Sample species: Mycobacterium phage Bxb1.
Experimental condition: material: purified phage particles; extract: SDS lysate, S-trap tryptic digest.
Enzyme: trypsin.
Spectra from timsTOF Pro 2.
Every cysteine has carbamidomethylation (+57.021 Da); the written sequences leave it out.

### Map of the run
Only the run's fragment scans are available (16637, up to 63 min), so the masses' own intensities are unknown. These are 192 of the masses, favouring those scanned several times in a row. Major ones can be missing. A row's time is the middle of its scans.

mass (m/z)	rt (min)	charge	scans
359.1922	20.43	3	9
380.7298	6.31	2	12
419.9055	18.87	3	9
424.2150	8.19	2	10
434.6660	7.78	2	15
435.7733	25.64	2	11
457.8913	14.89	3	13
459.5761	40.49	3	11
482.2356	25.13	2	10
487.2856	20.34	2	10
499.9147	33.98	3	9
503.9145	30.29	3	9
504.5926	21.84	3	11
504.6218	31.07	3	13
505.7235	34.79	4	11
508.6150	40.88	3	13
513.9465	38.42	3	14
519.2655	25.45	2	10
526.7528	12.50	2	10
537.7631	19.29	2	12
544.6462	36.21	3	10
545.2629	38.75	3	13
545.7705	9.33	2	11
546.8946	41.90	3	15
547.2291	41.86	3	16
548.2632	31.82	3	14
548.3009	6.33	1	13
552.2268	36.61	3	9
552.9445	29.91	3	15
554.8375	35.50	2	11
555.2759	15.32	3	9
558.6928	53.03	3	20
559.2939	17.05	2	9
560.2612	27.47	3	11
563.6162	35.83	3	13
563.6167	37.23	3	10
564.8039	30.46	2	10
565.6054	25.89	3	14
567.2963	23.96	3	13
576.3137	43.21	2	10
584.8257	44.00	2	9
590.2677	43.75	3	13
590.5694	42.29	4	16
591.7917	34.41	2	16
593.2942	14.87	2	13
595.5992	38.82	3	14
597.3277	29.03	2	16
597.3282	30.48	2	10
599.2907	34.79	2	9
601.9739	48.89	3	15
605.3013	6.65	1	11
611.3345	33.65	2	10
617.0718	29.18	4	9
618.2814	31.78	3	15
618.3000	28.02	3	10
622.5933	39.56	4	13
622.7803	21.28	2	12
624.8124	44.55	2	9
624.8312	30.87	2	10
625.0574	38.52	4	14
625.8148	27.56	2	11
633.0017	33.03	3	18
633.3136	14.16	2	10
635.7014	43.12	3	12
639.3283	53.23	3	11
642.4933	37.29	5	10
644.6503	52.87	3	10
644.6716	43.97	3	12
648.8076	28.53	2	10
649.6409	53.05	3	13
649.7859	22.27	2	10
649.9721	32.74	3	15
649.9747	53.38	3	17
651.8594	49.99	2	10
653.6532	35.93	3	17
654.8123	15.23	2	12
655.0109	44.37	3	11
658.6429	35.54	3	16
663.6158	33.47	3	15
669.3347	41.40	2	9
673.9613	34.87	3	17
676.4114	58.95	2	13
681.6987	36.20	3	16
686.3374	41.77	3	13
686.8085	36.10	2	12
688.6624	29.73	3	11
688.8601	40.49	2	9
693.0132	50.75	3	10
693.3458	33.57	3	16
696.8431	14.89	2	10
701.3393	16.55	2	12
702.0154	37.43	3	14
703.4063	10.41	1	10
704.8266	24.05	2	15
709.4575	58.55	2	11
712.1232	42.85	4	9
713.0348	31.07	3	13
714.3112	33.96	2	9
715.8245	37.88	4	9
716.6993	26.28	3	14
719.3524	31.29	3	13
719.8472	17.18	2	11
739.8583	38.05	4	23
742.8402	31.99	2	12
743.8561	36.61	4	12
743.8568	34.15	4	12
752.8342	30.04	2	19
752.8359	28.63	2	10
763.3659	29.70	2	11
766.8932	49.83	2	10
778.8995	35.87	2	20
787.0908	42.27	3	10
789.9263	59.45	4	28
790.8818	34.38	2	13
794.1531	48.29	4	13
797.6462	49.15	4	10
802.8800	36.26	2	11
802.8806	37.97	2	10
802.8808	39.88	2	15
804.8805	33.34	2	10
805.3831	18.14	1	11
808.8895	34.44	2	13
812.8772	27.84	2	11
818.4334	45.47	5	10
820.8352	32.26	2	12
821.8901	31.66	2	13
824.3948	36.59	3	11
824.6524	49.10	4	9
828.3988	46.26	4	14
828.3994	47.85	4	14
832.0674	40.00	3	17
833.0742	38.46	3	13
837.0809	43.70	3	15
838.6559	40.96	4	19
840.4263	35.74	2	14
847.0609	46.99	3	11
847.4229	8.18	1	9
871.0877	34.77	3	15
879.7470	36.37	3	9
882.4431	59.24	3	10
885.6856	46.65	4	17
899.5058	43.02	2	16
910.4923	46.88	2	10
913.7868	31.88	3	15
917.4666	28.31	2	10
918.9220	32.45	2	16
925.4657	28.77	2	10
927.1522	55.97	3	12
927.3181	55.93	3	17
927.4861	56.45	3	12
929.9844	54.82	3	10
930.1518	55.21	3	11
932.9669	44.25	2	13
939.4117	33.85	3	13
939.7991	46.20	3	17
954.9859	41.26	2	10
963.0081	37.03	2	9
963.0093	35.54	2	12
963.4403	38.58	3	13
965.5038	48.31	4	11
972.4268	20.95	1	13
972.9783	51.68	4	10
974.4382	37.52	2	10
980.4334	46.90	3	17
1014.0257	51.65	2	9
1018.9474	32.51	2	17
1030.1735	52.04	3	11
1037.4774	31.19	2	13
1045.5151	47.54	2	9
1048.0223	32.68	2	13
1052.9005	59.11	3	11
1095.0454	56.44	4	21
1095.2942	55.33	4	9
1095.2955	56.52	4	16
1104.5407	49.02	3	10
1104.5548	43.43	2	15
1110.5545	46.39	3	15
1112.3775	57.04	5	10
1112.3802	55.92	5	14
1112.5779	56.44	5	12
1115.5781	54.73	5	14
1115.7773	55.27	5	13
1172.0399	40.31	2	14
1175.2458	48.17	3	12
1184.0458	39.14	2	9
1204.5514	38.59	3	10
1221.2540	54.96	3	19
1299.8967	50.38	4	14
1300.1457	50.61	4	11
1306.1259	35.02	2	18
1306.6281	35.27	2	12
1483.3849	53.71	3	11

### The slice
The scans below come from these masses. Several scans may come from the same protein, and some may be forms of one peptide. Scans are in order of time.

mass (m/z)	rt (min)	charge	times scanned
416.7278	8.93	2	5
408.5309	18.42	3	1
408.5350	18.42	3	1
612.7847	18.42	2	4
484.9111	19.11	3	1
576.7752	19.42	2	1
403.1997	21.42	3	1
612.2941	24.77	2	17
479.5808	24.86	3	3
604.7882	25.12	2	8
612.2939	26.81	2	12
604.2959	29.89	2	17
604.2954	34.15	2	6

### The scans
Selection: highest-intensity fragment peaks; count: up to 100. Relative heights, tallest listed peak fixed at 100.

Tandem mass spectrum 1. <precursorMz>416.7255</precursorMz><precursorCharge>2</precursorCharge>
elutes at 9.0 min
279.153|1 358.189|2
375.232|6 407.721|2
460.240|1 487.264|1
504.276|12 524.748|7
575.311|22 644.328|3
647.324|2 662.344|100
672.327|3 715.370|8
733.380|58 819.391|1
Rank 1: VASAETVR (good, 90%)
Fragment annotation: y5-H2O++ 279.153 | y7-H2O++ 358.189 | y3+ 375.232 | parent-H2O++ 407.721 | y4+ 504.276 | y5+ 575.311 | y6-H2O+ 644.328 | y6+ 662.344 | y7-H2O+ 715.370 | y7+ 733.380

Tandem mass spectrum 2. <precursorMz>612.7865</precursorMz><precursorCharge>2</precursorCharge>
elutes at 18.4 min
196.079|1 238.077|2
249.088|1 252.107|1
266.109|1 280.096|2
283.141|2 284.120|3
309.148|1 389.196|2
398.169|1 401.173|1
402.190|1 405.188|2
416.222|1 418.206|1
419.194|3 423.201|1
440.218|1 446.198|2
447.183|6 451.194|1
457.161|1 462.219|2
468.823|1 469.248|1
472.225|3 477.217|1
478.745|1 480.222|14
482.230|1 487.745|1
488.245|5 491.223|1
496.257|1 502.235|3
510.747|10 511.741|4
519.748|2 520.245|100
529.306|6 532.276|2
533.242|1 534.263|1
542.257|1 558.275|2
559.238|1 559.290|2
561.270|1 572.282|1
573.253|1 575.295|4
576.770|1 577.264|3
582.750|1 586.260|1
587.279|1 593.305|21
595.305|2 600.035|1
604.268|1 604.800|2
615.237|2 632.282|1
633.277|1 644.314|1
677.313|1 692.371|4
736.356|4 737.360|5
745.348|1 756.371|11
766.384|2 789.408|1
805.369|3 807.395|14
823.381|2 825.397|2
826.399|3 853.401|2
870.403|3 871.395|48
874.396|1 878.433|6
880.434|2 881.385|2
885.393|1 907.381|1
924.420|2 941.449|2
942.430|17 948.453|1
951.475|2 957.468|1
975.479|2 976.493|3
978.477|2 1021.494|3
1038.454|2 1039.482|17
Rank 1: ANPAN(deam)YLGTM(ox)R (firm, 99%)
Fragment annotation: TM(ox) internal 249.088 | b3-NH3+ 266.109 | b3+ 283.141 | PAN(deam) internal 284.120 | NPAN(deam) internal 398.169 | y3-H2O+ 405.188 | y4-CH4SO+ 416.222 | LGTM(ox) internal 419.194 | y3+ 423.201 | PAN(deam)Y internal 447.183 | b5-H2O+ 451.194 | y4+ 480.222 | y9-CH4SO++ 488.245 | y9++ 520.245 | y5-CH4SO+ 529.306 | y5-H2O+ 575.295 | y10++ 577.264 | y5+ 593.305 | parent-NH3++ 604.268 | b6-NH3+ 615.237 | y6-CH4SO+ 692.371 | b7+ 745.348 | y6+ 756.371 | y7-CH4SO+ 807.395 | y7+ 871.395 | y8-CH4SO+ 878.433 | y8-H2O+ 924.420 | y8+ 942.430 | y9+ 1039.482

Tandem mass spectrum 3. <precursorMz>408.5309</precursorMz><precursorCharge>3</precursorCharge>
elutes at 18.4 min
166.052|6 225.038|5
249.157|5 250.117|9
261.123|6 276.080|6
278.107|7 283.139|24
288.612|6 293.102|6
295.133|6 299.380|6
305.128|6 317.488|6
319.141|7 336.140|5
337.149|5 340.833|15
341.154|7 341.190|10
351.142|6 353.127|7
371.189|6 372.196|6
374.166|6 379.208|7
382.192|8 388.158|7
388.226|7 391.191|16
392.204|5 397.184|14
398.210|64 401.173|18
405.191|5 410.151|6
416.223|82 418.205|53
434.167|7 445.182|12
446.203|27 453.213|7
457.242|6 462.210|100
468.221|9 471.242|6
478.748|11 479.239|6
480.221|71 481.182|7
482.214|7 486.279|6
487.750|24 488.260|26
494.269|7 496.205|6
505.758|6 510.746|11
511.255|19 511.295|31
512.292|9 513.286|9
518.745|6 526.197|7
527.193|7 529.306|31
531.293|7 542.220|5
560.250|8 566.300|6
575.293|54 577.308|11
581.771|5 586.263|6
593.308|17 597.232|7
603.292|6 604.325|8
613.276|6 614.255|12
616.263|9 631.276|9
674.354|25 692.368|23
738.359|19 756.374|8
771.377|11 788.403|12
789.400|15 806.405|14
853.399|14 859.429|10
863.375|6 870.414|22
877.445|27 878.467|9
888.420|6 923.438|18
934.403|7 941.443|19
Against scan 2, the neutral mass is about 0.99 Da lighter. The peaks in common include scan 2's b3+, y4+, y5+ and y6+. Moved by the same mass: that scan's y7+ to 870.414, y8+ to 941.443.
Rank 1: ANPANYLGTM(ox)R (firm, 99%)
Fragment annotation: b3+ 283.139 | y2-NH3+ 305.128 | b4-NH3+ 337.149 | NPAN internal 397.184 | y3-H2O+ 405.191 | y4-CH4SO+ 416.223 | PANY internal 446.203 | y4-H2O+ 462.210 | b5+ 468.221 | y4+ 480.221 | y9-H2O++ 510.746 | y5-CH4SO+ 529.306 | y5-H2O+ 575.293 | y5+ 593.308 | b6-H2O+ 613.276 | b6-NH3+ 614.255 | b6+ 631.276 | y6-CH4SO+ 692.368 | y6-H2O+ 738.359 | y6+ 756.374 | y7-NH3+ 853.399 | y7+ 870.414 | y8-CH4SO+ 877.445 | y8-H2O+ 923.438 | y8+ 941.443

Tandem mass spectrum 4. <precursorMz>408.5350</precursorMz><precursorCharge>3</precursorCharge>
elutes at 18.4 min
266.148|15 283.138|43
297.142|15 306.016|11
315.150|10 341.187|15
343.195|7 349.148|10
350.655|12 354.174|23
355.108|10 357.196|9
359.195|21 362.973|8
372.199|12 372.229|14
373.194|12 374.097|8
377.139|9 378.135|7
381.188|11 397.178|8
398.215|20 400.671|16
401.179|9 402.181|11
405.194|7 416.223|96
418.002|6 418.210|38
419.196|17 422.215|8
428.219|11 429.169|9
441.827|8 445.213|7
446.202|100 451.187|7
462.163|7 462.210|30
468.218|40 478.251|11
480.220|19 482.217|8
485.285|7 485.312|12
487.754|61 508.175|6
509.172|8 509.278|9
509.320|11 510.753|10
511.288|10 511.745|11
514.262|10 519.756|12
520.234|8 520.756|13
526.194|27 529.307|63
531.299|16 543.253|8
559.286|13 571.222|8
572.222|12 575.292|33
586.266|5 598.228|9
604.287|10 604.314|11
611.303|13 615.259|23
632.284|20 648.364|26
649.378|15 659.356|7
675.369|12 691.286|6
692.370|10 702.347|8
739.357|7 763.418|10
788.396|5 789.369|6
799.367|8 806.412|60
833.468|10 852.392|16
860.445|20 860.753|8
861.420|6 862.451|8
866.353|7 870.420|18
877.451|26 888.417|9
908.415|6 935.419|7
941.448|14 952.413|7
Same precursor as scan 3 and at about the same time. The peaks in common include that scan's b3+, b5+, y4+, y7+ and y8+.
Rank 1: ANPANYLGTM(ox)R (fair, 80%)
Fragment annotation: b3+ 283.138 | b4+ 354.174 | y3-H2O+ 405.194 | y4-CH4SO+ 416.223 | b5-NH3+ 451.187 | y4-H2O+ 462.210 | b5+ 468.218 | y4+ 480.220 | y9-CH4SO++ 487.754 | y9-H2O++ 510.753 | y9++ 519.756 | y5-CH4SO+ 529.307 | y5-H2O+ 575.292 | y6-CH4SO+ 692.370 | y7-CH4SO+ 806.412 | y7-H2O+ 852.392 | y7+ 870.420 | y8-CH4SO+ 877.451 | y8+ 941.448

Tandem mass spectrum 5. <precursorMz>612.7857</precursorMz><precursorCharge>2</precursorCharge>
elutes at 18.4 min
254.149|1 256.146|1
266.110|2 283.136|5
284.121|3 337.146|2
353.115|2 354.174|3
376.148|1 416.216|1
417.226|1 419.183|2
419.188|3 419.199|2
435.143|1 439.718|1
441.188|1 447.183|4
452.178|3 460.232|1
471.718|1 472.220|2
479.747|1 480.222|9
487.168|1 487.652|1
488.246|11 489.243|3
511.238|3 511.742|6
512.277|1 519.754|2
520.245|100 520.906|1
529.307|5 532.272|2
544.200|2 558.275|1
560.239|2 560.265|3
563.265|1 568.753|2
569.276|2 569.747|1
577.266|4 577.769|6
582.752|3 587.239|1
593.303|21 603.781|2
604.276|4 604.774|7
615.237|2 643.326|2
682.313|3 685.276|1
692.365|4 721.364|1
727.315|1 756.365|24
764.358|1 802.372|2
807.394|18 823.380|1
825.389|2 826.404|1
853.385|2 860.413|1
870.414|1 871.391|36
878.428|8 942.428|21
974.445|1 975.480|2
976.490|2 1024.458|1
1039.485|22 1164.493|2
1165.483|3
The same precursor as scan 2 and at about the same time. Shared peaks include that scan's y4+, y5+, y6+, y7+, y8+, y9+, y9++ and y10++.
Rank 1: ANPAN(deam)YLGTM(ox)R (firm, 99%)
Fragment annotation: b3-NH3+ 266.110 | b3+ 283.136 | PAN(deam) internal 284.121 | b4-NH3+ 337.146 | b4+ 354.174 | y8-CH4SO++ 439.718 | PAN(deam)Y internal 447.183 | b5-NH3+ 452.178 | y8++ 471.718 | y4+ 480.222 | y9-CH4SO++ 488.246 | y9-H2O++ 511.238 | y9++ 520.245 | y5-CH4SO+ 529.307 | PAN(deam)YL internal 560.265 | y10-NH3++ 568.753 | y10++ 577.266 | y5+ 593.303 | parent-H2O++ 603.781 | parent-NH3++ 604.276 | b6-NH3+ 615.237 | y6-CH4SO+ 692.365 | y6+ 756.365 | b8+ 802.372 | y7-CH4SO+ 807.394 | y7-H2O+ 853.385 | y7+ 871.391 | y8-CH4SO+ 878.428 | y8+ 942.428 | y9-CH4SO+ 975.480 | y9-CH4SO+ 13C 976.490 | y9+ 1039.485

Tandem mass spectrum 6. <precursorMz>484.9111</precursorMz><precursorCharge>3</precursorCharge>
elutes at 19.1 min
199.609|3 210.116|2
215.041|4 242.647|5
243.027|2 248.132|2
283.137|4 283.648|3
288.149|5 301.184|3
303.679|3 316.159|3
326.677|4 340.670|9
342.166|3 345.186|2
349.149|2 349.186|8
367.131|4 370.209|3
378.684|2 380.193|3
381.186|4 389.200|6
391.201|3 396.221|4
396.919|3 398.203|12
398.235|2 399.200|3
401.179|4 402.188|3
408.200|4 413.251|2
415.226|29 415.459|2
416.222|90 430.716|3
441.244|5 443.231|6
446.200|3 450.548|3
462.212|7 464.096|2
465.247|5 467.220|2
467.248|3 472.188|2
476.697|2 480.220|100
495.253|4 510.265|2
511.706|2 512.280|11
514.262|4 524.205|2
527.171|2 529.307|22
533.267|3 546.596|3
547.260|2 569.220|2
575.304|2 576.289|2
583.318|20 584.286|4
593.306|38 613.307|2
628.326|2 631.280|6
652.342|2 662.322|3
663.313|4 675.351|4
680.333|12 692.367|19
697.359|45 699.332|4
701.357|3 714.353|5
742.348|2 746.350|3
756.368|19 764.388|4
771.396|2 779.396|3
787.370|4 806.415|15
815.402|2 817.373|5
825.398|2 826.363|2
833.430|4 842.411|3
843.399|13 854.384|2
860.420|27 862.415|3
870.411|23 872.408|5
Rank 1: ANPANYLGTM(ox)RTK (fair, 70%)
Fragment annotation: b3+ 283.137 | y5++ 326.677 | b6+ 631.280 | y5+ 652.342

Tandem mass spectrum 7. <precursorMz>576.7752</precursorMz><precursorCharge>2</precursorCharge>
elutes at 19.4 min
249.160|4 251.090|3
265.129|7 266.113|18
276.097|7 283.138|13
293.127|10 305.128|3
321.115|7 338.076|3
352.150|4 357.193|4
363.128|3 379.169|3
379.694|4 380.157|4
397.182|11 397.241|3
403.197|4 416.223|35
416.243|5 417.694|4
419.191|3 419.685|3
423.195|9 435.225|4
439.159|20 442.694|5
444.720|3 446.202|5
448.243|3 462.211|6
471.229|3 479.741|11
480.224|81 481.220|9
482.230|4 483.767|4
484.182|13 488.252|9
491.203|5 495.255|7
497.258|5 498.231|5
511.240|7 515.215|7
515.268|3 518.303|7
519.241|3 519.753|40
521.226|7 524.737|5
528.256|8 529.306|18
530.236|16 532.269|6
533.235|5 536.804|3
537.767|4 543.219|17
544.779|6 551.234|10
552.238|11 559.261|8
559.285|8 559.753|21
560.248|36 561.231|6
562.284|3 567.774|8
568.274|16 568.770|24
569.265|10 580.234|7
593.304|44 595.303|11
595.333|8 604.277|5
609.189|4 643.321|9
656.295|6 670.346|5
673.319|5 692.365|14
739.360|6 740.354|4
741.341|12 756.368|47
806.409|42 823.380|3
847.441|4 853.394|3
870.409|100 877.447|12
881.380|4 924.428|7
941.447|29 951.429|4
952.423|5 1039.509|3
Against scan 3, the neutral mass is about 71.04 Da lighter. Shared peaks include that scan's y4+, y5+, y6+, y7+ and y8+. Moved by the same mass: that scan's b5+ to 397.182 (b4+ here), b6+ to 560.248 (b5+ here).
Rank 1: NPANYLGTM(ox)R (firm, 99%)
Fragment annotation: b3-H2O+ 265.129 | b3-NH3+ 266.113 | b3+ 283.138 | y2-NH3+ 305.128 | b4-H2O+ 379.169 | b4-NH3+ 380.157 | b4+ 397.182 | y4-CH4SO+ 416.223 | LGTM(ox) internal 419.191 | y3+ 423.195 | YLGT internal 435.225 | PANY internal 446.202 | y4-H2O+ 462.211 | y8++ 471.229 | y4+ 480.224 | y9-NH3++ 511.240 | y9++ 519.753 | y5-CH4SO+ 529.306 | b5-NH3+ 543.219 | parent-CH4SO++ 544.779 | PANYL internal 559.285 | b5+ 560.248 | parent-H2O++ 567.774 | y5+ 593.304 | b6-NH3+ 656.295 | b6+ 673.319 | y6-CH4SO+ 692.365 | y6+ 756.368 | y7-CH4SO+ 806.409 | y7-NH3+ 853.394 | y7+ 870.409 | y8-CH4SO+ 877.447 | y8-NH3+ 924.428 | y8+ 941.447

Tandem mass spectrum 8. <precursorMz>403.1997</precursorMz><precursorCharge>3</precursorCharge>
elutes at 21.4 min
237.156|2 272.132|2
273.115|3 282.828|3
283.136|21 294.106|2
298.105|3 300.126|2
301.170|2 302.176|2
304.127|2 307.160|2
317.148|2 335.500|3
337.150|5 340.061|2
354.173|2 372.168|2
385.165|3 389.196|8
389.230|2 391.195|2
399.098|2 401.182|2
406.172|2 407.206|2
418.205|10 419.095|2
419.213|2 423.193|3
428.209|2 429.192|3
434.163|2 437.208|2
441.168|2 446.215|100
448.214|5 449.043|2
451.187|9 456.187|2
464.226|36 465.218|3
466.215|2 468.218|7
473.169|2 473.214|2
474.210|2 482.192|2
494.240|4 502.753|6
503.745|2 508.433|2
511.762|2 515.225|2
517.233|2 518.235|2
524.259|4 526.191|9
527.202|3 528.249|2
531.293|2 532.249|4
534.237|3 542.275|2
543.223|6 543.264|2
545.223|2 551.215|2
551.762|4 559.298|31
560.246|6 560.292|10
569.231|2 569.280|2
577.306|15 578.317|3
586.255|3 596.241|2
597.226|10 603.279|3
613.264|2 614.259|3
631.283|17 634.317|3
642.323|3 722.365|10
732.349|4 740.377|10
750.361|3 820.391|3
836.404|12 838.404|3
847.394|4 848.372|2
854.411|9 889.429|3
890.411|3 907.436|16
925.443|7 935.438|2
Compared with scan 3, the neutral mass is about 15.99 Da lighter. Shared peaks include that scan's b3+, b5+ and b6+. Moved by the same mass: that scan's y4+ to 464.226, y5+ to 577.306, y6+ to 740.377, y7+ to 854.411, y8+ to 925.443.
Rank 1: ANPANYLGTMR (firm, 99%)
Fragment annotation: b3+ 283.136 | b4-NH3+ 337.150 | b4+ 354.173 | y3-H2O+ 389.196 | NYL internal 391.195 | y3+ 407.206 | y4-H2O+ 446.215 | NYLG internal 448.214 | b5-NH3+ 451.187 | y4+ 464.226 | b5+ 468.218 | y9-H2O++ 502.753 | y9++ 511.762 | y5-H2O+ 559.298 | y5-NH3+ 560.292 | y5+ 577.306 | b6-H2O+ 613.264 | b6-NH3+ 614.259 | b6+ 631.283 | y6-H2O+ 722.365 | y6+ 740.377 | y7-H2O+ 836.404 | y7+ 854.411 | y8-H2O+ 907.436 | y8+ 925.443

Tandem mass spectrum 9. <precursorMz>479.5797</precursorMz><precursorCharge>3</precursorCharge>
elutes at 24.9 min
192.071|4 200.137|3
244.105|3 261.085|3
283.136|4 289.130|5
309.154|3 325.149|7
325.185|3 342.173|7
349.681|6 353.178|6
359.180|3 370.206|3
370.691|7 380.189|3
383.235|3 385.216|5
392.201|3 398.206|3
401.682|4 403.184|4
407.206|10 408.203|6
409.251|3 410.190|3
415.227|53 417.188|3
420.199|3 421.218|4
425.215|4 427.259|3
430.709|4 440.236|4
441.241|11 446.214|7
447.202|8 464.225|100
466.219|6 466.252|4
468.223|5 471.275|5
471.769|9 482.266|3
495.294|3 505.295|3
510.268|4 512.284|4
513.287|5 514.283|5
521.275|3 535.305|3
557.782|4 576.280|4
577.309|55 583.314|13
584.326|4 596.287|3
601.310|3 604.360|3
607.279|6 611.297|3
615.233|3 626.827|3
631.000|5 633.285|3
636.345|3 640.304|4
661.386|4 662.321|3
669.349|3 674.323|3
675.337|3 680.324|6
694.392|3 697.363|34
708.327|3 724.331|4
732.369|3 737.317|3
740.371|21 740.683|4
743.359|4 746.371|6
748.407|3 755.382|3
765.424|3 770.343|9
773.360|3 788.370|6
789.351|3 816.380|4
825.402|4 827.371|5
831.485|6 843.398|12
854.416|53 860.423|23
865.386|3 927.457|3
Against scan 8, this peptide measures about 229.14 Da heavier. The peaks in common include scan 8's b3+ and b5+. Moved by the same mass: scan 8's y3+ to 636.345 (y5+ here).
Rank 1: ANPANYLGTMRTK (good, 90%)
Fragment annotation: b3+ 283.136 | b5+ 468.223 | y4+ 535.305 | y5+ 636.345

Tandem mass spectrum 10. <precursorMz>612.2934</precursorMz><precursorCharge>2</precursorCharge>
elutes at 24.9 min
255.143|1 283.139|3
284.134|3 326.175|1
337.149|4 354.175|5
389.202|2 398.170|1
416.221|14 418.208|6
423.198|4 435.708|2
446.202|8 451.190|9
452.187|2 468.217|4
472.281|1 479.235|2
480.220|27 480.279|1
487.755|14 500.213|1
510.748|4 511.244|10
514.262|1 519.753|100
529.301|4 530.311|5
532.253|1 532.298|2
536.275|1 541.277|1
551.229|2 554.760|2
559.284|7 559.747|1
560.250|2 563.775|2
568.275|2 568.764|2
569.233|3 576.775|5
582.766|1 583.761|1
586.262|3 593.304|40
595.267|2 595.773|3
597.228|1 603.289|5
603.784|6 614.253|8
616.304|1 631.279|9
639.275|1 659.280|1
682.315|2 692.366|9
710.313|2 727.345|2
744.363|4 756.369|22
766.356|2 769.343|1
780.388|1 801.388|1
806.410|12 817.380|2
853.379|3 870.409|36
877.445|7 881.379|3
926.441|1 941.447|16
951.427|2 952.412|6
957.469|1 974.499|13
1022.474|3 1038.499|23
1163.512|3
The same neutral mass as scan 3, in a different charge state, but 7 min later. The peaks in common include that scan's b3+, b5+, b6+, y4+, y5+, y6+, y7+ and y8+.
Rank 1: ANPANYLGTM(ox)R (firm, 99%)
Fragment annotation: a3+ 255.143 | b3+ 283.139 | b4-NH3+ 337.149 | b4+ 354.175 | y4-CH4SO+ 416.221 | y3+ 423.198 | y7++ 435.708 | PANY internal 446.202 | b5-NH3+ 451.190 | b5+ 468.217 | y4+ 480.220 | y9-CH4SO++ 487.755 | y9-H2O++ 510.748 | y9-NH3++ 511.244 | y9++ 519.753 | PANYL internal 559.284 | y10++ 576.775 | y5+ 593.304 | parent-H2O++ 603.289 | parent-NH3++ 603.784 | b6-NH3+ 614.253 | PANYLG internal 616.304 | b6+ 631.279 | y6-CH4SO+ 692.366 | b7+ 744.363 | y6+ 756.369 | b8+ 801.388 | y7-CH4SO+ 806.410 | y7-NH3+ 853.379 | y7+ 870.409 | y8-CH4SO+ 877.445 | y8+ 941.447 | y9-CH4SO+ 974.499 | y9+ 1038.499

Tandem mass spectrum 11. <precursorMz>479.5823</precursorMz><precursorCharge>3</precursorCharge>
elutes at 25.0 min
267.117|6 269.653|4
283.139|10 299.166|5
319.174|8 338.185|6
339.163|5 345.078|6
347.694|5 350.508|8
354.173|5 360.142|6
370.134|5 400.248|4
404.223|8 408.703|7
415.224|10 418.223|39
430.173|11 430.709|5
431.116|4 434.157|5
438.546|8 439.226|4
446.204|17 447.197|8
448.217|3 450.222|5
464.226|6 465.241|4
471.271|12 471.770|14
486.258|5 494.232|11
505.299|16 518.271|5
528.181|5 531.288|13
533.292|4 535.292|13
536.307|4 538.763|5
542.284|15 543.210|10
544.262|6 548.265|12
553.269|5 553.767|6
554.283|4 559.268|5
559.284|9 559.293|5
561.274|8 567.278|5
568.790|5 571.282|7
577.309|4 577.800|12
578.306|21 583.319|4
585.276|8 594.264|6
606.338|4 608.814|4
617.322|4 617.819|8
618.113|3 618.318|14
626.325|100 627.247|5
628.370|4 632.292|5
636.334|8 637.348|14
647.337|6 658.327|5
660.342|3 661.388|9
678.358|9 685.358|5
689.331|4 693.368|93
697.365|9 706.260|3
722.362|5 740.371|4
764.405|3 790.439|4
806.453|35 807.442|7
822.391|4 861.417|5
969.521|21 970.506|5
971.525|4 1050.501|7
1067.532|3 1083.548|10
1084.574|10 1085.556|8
Same precursor as scan 9 and at about the same time. Shared peaks include that scan's b3+, y4+ and y5+.
Rank 1: ANPANYLGTMRTK (firm, 99%)
Fragment annotation: b3+ 283.139 | y6-H2O++ 338.185 | b4+ 354.173 | PANY internal 446.204 | NYLG internal 448.217 | y4-NH3+ 518.271 | y4+ 535.292 | y9++ 542.284 | PANYL internal 559.284 | y10-H2O++ 568.790 | y10++ 577.800 | y11-H2O++ 617.322 | y11-NH3++ 617.819 | y11++ 626.325 | y5+ 636.334 | y6+ 693.368 | y7+ 806.453 | y8+ 969.521 | y9+ 1083.548

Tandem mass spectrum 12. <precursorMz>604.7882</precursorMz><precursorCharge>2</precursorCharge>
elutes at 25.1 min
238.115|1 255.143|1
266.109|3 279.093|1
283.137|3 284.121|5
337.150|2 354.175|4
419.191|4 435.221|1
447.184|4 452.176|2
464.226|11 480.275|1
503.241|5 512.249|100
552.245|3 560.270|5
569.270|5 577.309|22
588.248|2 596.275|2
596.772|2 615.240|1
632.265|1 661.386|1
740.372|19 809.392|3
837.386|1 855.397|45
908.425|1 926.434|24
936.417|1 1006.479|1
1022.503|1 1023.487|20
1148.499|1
Relative to scan 8, this peptide measures about 0.98 Da heavier. The peaks in common include scan 8's b3+, b4+, y4+, y5+ and y6+. Moved by the same mass, divided by the ion's charge: scan 8's b6+ to 632.265, y7+ to 855.397, y8+ to 926.434, y9++ to 512.249.
Rank 1: ANPAN(deam)YLGTMR (firm, 99%)
Fragment annotation: a3+ 255.143 | b3-NH3+ 266.109 | b3+ 283.137 | PAN(deam) internal 284.121 | b4-NH3+ 337.150 | b4+ 354.175 | YLGT internal 435.221 | PAN(deam)Y internal 447.184 | b5-NH3+ 452.176 | y4+ 464.226 | y9-H2O++ 503.241 | y9++ 512.249 | PAN(deam)YL internal 560.270 | y10++ 569.270 | y5+ 577.309 | parent-NH3++ 596.275 | parent-NH3++ 13C 596.772 | b6-NH3+ 615.240 | b6+ 632.265 | y6+ 740.372 | y7-H2O+ 837.386 | y7+ 855.397 | y8-H2O+ 908.425 | y8+ 926.434 | y9+ 1023.487

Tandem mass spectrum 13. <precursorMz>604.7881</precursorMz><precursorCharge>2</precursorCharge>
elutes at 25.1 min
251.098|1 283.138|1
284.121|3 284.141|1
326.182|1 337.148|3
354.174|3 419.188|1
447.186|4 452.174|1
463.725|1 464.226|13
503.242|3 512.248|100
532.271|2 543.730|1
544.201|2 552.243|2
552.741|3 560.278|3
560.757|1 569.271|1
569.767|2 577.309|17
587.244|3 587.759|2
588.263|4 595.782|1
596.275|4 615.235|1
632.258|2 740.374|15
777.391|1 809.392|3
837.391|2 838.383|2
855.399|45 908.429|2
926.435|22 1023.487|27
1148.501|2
The same precursor as scan 12 and at about the same time. Recurring here: scan 12's y4+, y5+, y6+, y7+, y8+, y9+, y9++ and y10++.
Rank 1: ANPAN(deam)YLGTMR (firm, 99%)
Fragment annotation: b3+ 283.138 | PAN(deam) internal 284.121 | a4+ 326.182 | b4-NH3+ 337.148 | b4+ 354.174 | PAN(deam)Y internal 447.186 | b5-NH3+ 452.174 | y8++ 463.725 | y4+ 464.226 | y9-H2O++ 503.242 | y9++ 512.248 | y5-NH3+ 560.278 | y10-NH3++ 560.757 | y10++ 569.271 | y5+ 577.309 | parent-H2O++ 595.782 | parent-NH3++ 596.275 | b6-NH3+ 615.235 | b6+ 632.258 | y6+ 740.374 | y7-H2O+ 837.391 | y7-NH3+ 838.383 | y7+ 855.399 | y8-H2O+ 908.429 | y8+ 926.435 | y9+ 1023.487

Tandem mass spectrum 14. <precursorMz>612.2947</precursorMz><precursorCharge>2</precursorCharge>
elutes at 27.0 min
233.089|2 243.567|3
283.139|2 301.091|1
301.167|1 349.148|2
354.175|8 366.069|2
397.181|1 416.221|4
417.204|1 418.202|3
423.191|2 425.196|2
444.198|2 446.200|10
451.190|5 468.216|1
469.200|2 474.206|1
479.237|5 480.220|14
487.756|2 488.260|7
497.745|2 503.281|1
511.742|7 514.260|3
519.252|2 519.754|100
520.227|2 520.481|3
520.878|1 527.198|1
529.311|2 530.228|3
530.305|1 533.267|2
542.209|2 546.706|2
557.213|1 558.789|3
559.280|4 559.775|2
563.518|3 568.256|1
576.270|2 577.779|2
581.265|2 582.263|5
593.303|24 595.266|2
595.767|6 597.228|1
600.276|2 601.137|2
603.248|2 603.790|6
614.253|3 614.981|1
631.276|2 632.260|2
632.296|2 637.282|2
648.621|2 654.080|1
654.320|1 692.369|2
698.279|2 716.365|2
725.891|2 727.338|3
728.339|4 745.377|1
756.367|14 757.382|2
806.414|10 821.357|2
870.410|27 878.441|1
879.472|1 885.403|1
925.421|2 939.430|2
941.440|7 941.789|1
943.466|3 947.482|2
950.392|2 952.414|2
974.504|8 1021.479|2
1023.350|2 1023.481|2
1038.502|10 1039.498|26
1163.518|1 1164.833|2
Same precursor as scan 10, but 2 min later. Recurring here: scan 10's y3+, y4+, y5+, y6+, y7+, y8+, y9+ and y9++.
Rank 1: ANPANYLGTM(ox)R (firm, 99%)
Fragment annotation: b3+ 283.139 | ANY internal 349.148 | b4+ 354.175 | NPAN internal 397.181 | y4-CH4SO+ 416.221 | y3+ 423.191 | PANY internal 446.200 | b5-NH3+ 451.190 | b5+ 468.216 | y4+ 480.220 | y9-CH4SO++ 487.756 | y9++ 519.754 | PANYL internal 559.280 | y10-NH3++ 568.256 | y5-NH3+ 576.270 | y5+ 593.303 | b6-NH3+ 614.253 | b6+ 631.276 | y6-CH4SO+ 692.369 | b7-NH3+ 727.338 | y6+ 756.367 | y7-CH4SO+ 806.414 | y7+ 870.410 | b9-NH3+ 885.403 | y8+ 941.440 | y9-CH4SO+ 974.504 | y9-NH3+ 1021.479 | y9+ 1038.502

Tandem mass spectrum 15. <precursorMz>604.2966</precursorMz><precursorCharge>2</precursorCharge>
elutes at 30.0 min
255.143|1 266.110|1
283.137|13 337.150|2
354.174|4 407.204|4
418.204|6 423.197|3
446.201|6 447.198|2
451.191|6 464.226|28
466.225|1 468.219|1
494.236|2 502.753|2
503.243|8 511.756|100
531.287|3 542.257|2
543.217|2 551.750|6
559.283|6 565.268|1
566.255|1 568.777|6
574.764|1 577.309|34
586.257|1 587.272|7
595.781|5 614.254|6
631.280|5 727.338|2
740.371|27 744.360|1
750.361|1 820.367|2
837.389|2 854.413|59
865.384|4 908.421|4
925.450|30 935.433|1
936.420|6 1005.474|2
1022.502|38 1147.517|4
Same neutral mass as scan 8, at another charge, but 9 min later. Recurring here: scan 8's b6+, y3+, y4+, y5+, y6+, y7+, y8+ and y9++.
Rank 1: ANPANYLGTMR (firm, 99%)
Fragment annotation: a3+ 255.143 | b3-NH3+ 266.110 | b3+ 283.137 | b4-NH3+ 337.150 | b4+ 354.174 | y3+ 407.204 | PANY internal 446.201 | y4-NH3+ 447.198 | b5-NH3+ 451.191 | y4+ 464.226 | b5+ 468.219 | y9-H2O++ 502.753 | y9-NH3++ 503.243 | y9++ 511.756 | PANYL internal 559.283 | y10++ 568.777 | y5+ 577.309 | parent-NH3++ 595.781 | b6-NH3+ 614.254 | b6+ 631.280 | b7-NH3+ 727.338 | y6+ 740.371 | b7+ 744.360 | y7-NH3+ 837.389 | y7+ 854.413 | y8-NH3+ 908.421 | y8+ 925.450 | y9-NH3+ 1005.474 | y9+ 1022.502

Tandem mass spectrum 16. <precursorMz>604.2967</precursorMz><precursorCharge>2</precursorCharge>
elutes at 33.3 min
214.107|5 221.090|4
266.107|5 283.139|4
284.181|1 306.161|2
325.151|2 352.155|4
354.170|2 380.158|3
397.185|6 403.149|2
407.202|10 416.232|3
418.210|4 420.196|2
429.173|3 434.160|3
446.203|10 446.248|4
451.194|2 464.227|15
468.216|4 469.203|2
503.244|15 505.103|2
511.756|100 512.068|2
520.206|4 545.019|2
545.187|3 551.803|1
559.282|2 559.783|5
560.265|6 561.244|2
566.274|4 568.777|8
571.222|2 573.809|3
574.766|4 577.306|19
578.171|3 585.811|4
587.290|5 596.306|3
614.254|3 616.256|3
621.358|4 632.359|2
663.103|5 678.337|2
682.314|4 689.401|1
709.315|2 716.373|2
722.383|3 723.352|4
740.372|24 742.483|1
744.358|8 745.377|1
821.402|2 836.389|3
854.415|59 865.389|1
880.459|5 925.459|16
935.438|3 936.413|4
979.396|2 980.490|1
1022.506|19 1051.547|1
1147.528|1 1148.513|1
Same precursor as scan 15, but 3 min later. Shared peaks include that scan's y4+, y5+, y6+, y7+, y8+, y9+, y9++ and y10++.
Rank 1: ANPANYLGTMR (firm, 99%)
Fragment annotation: b3+ 283.139 | y2+ 306.161 | NPAN internal 397.185 | y3+ 407.202 | PANY internal 446.203 | b5-NH3+ 451.194 | y4+ 464.227 | b5+ 468.216 | y9-NH3++ 503.244 | y9++ 511.756 | PANYL internal 559.282 | y10-NH3++ 560.265 | y10++ 568.777 | y5+ 577.306 | b6-NH3+ 614.254 | a7+ 716.373 | y6-NH3+ 723.352 | y6+ 740.372 | b7+ 744.358 | y7+ 854.415 | y8+ 925.459 | y9+ 1022.506

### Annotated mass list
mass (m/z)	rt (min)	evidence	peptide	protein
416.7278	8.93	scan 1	VASAETVR	Major capsid protein (Q9B0A7)
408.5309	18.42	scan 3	ANPANYLGTM(ox)R	Major capsid protein (Q9B0A7)
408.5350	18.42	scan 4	ANPANYLGTM(ox)R (uncertain)	Major capsid protein (Q9B0A7), if the peptide is right
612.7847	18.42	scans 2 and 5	ANPAN(deam)YLGTM(ox)R	Major capsid protein (Q9B0A7)
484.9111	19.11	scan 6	ANPANYLGTM(ox)RTK (uncertain)	Major capsid protein (Q9B0A7), if the peptide is right
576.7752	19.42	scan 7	NPANYLGTM(ox)R	Major capsid protein (Q9B0A7)
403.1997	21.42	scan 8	ANPANYLGTMR	Major capsid protein (Q9B0A7)
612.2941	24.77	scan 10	ANPANYLGTM(ox)R	Major capsid protein (Q9B0A7)
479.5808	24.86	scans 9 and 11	ANPANYLGTMRTK	Major capsid protein (Q9B0A7)
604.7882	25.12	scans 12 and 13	ANPAN(deam)YLGTMR	Major capsid protein (Q9B0A7)
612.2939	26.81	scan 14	ANPANYLGTM(ox)R	Major capsid protein (Q9B0A7)
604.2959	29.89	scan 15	ANPANYLGTMR	Major capsid protein (Q9B0A7)
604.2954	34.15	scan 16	ANPANYLGTMR	Major capsid protein (Q9B0A7)

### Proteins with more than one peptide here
- Scans 1, 2, 3, 5, 7, 8, 9, 10, 11, 12, 13, 14, 15 and 16: 4 peptides of Major capsid protein (14, Q9B0A7). These scans cover residues 96-116 of its 397 residues. Scans 4 and 6 may belong here too.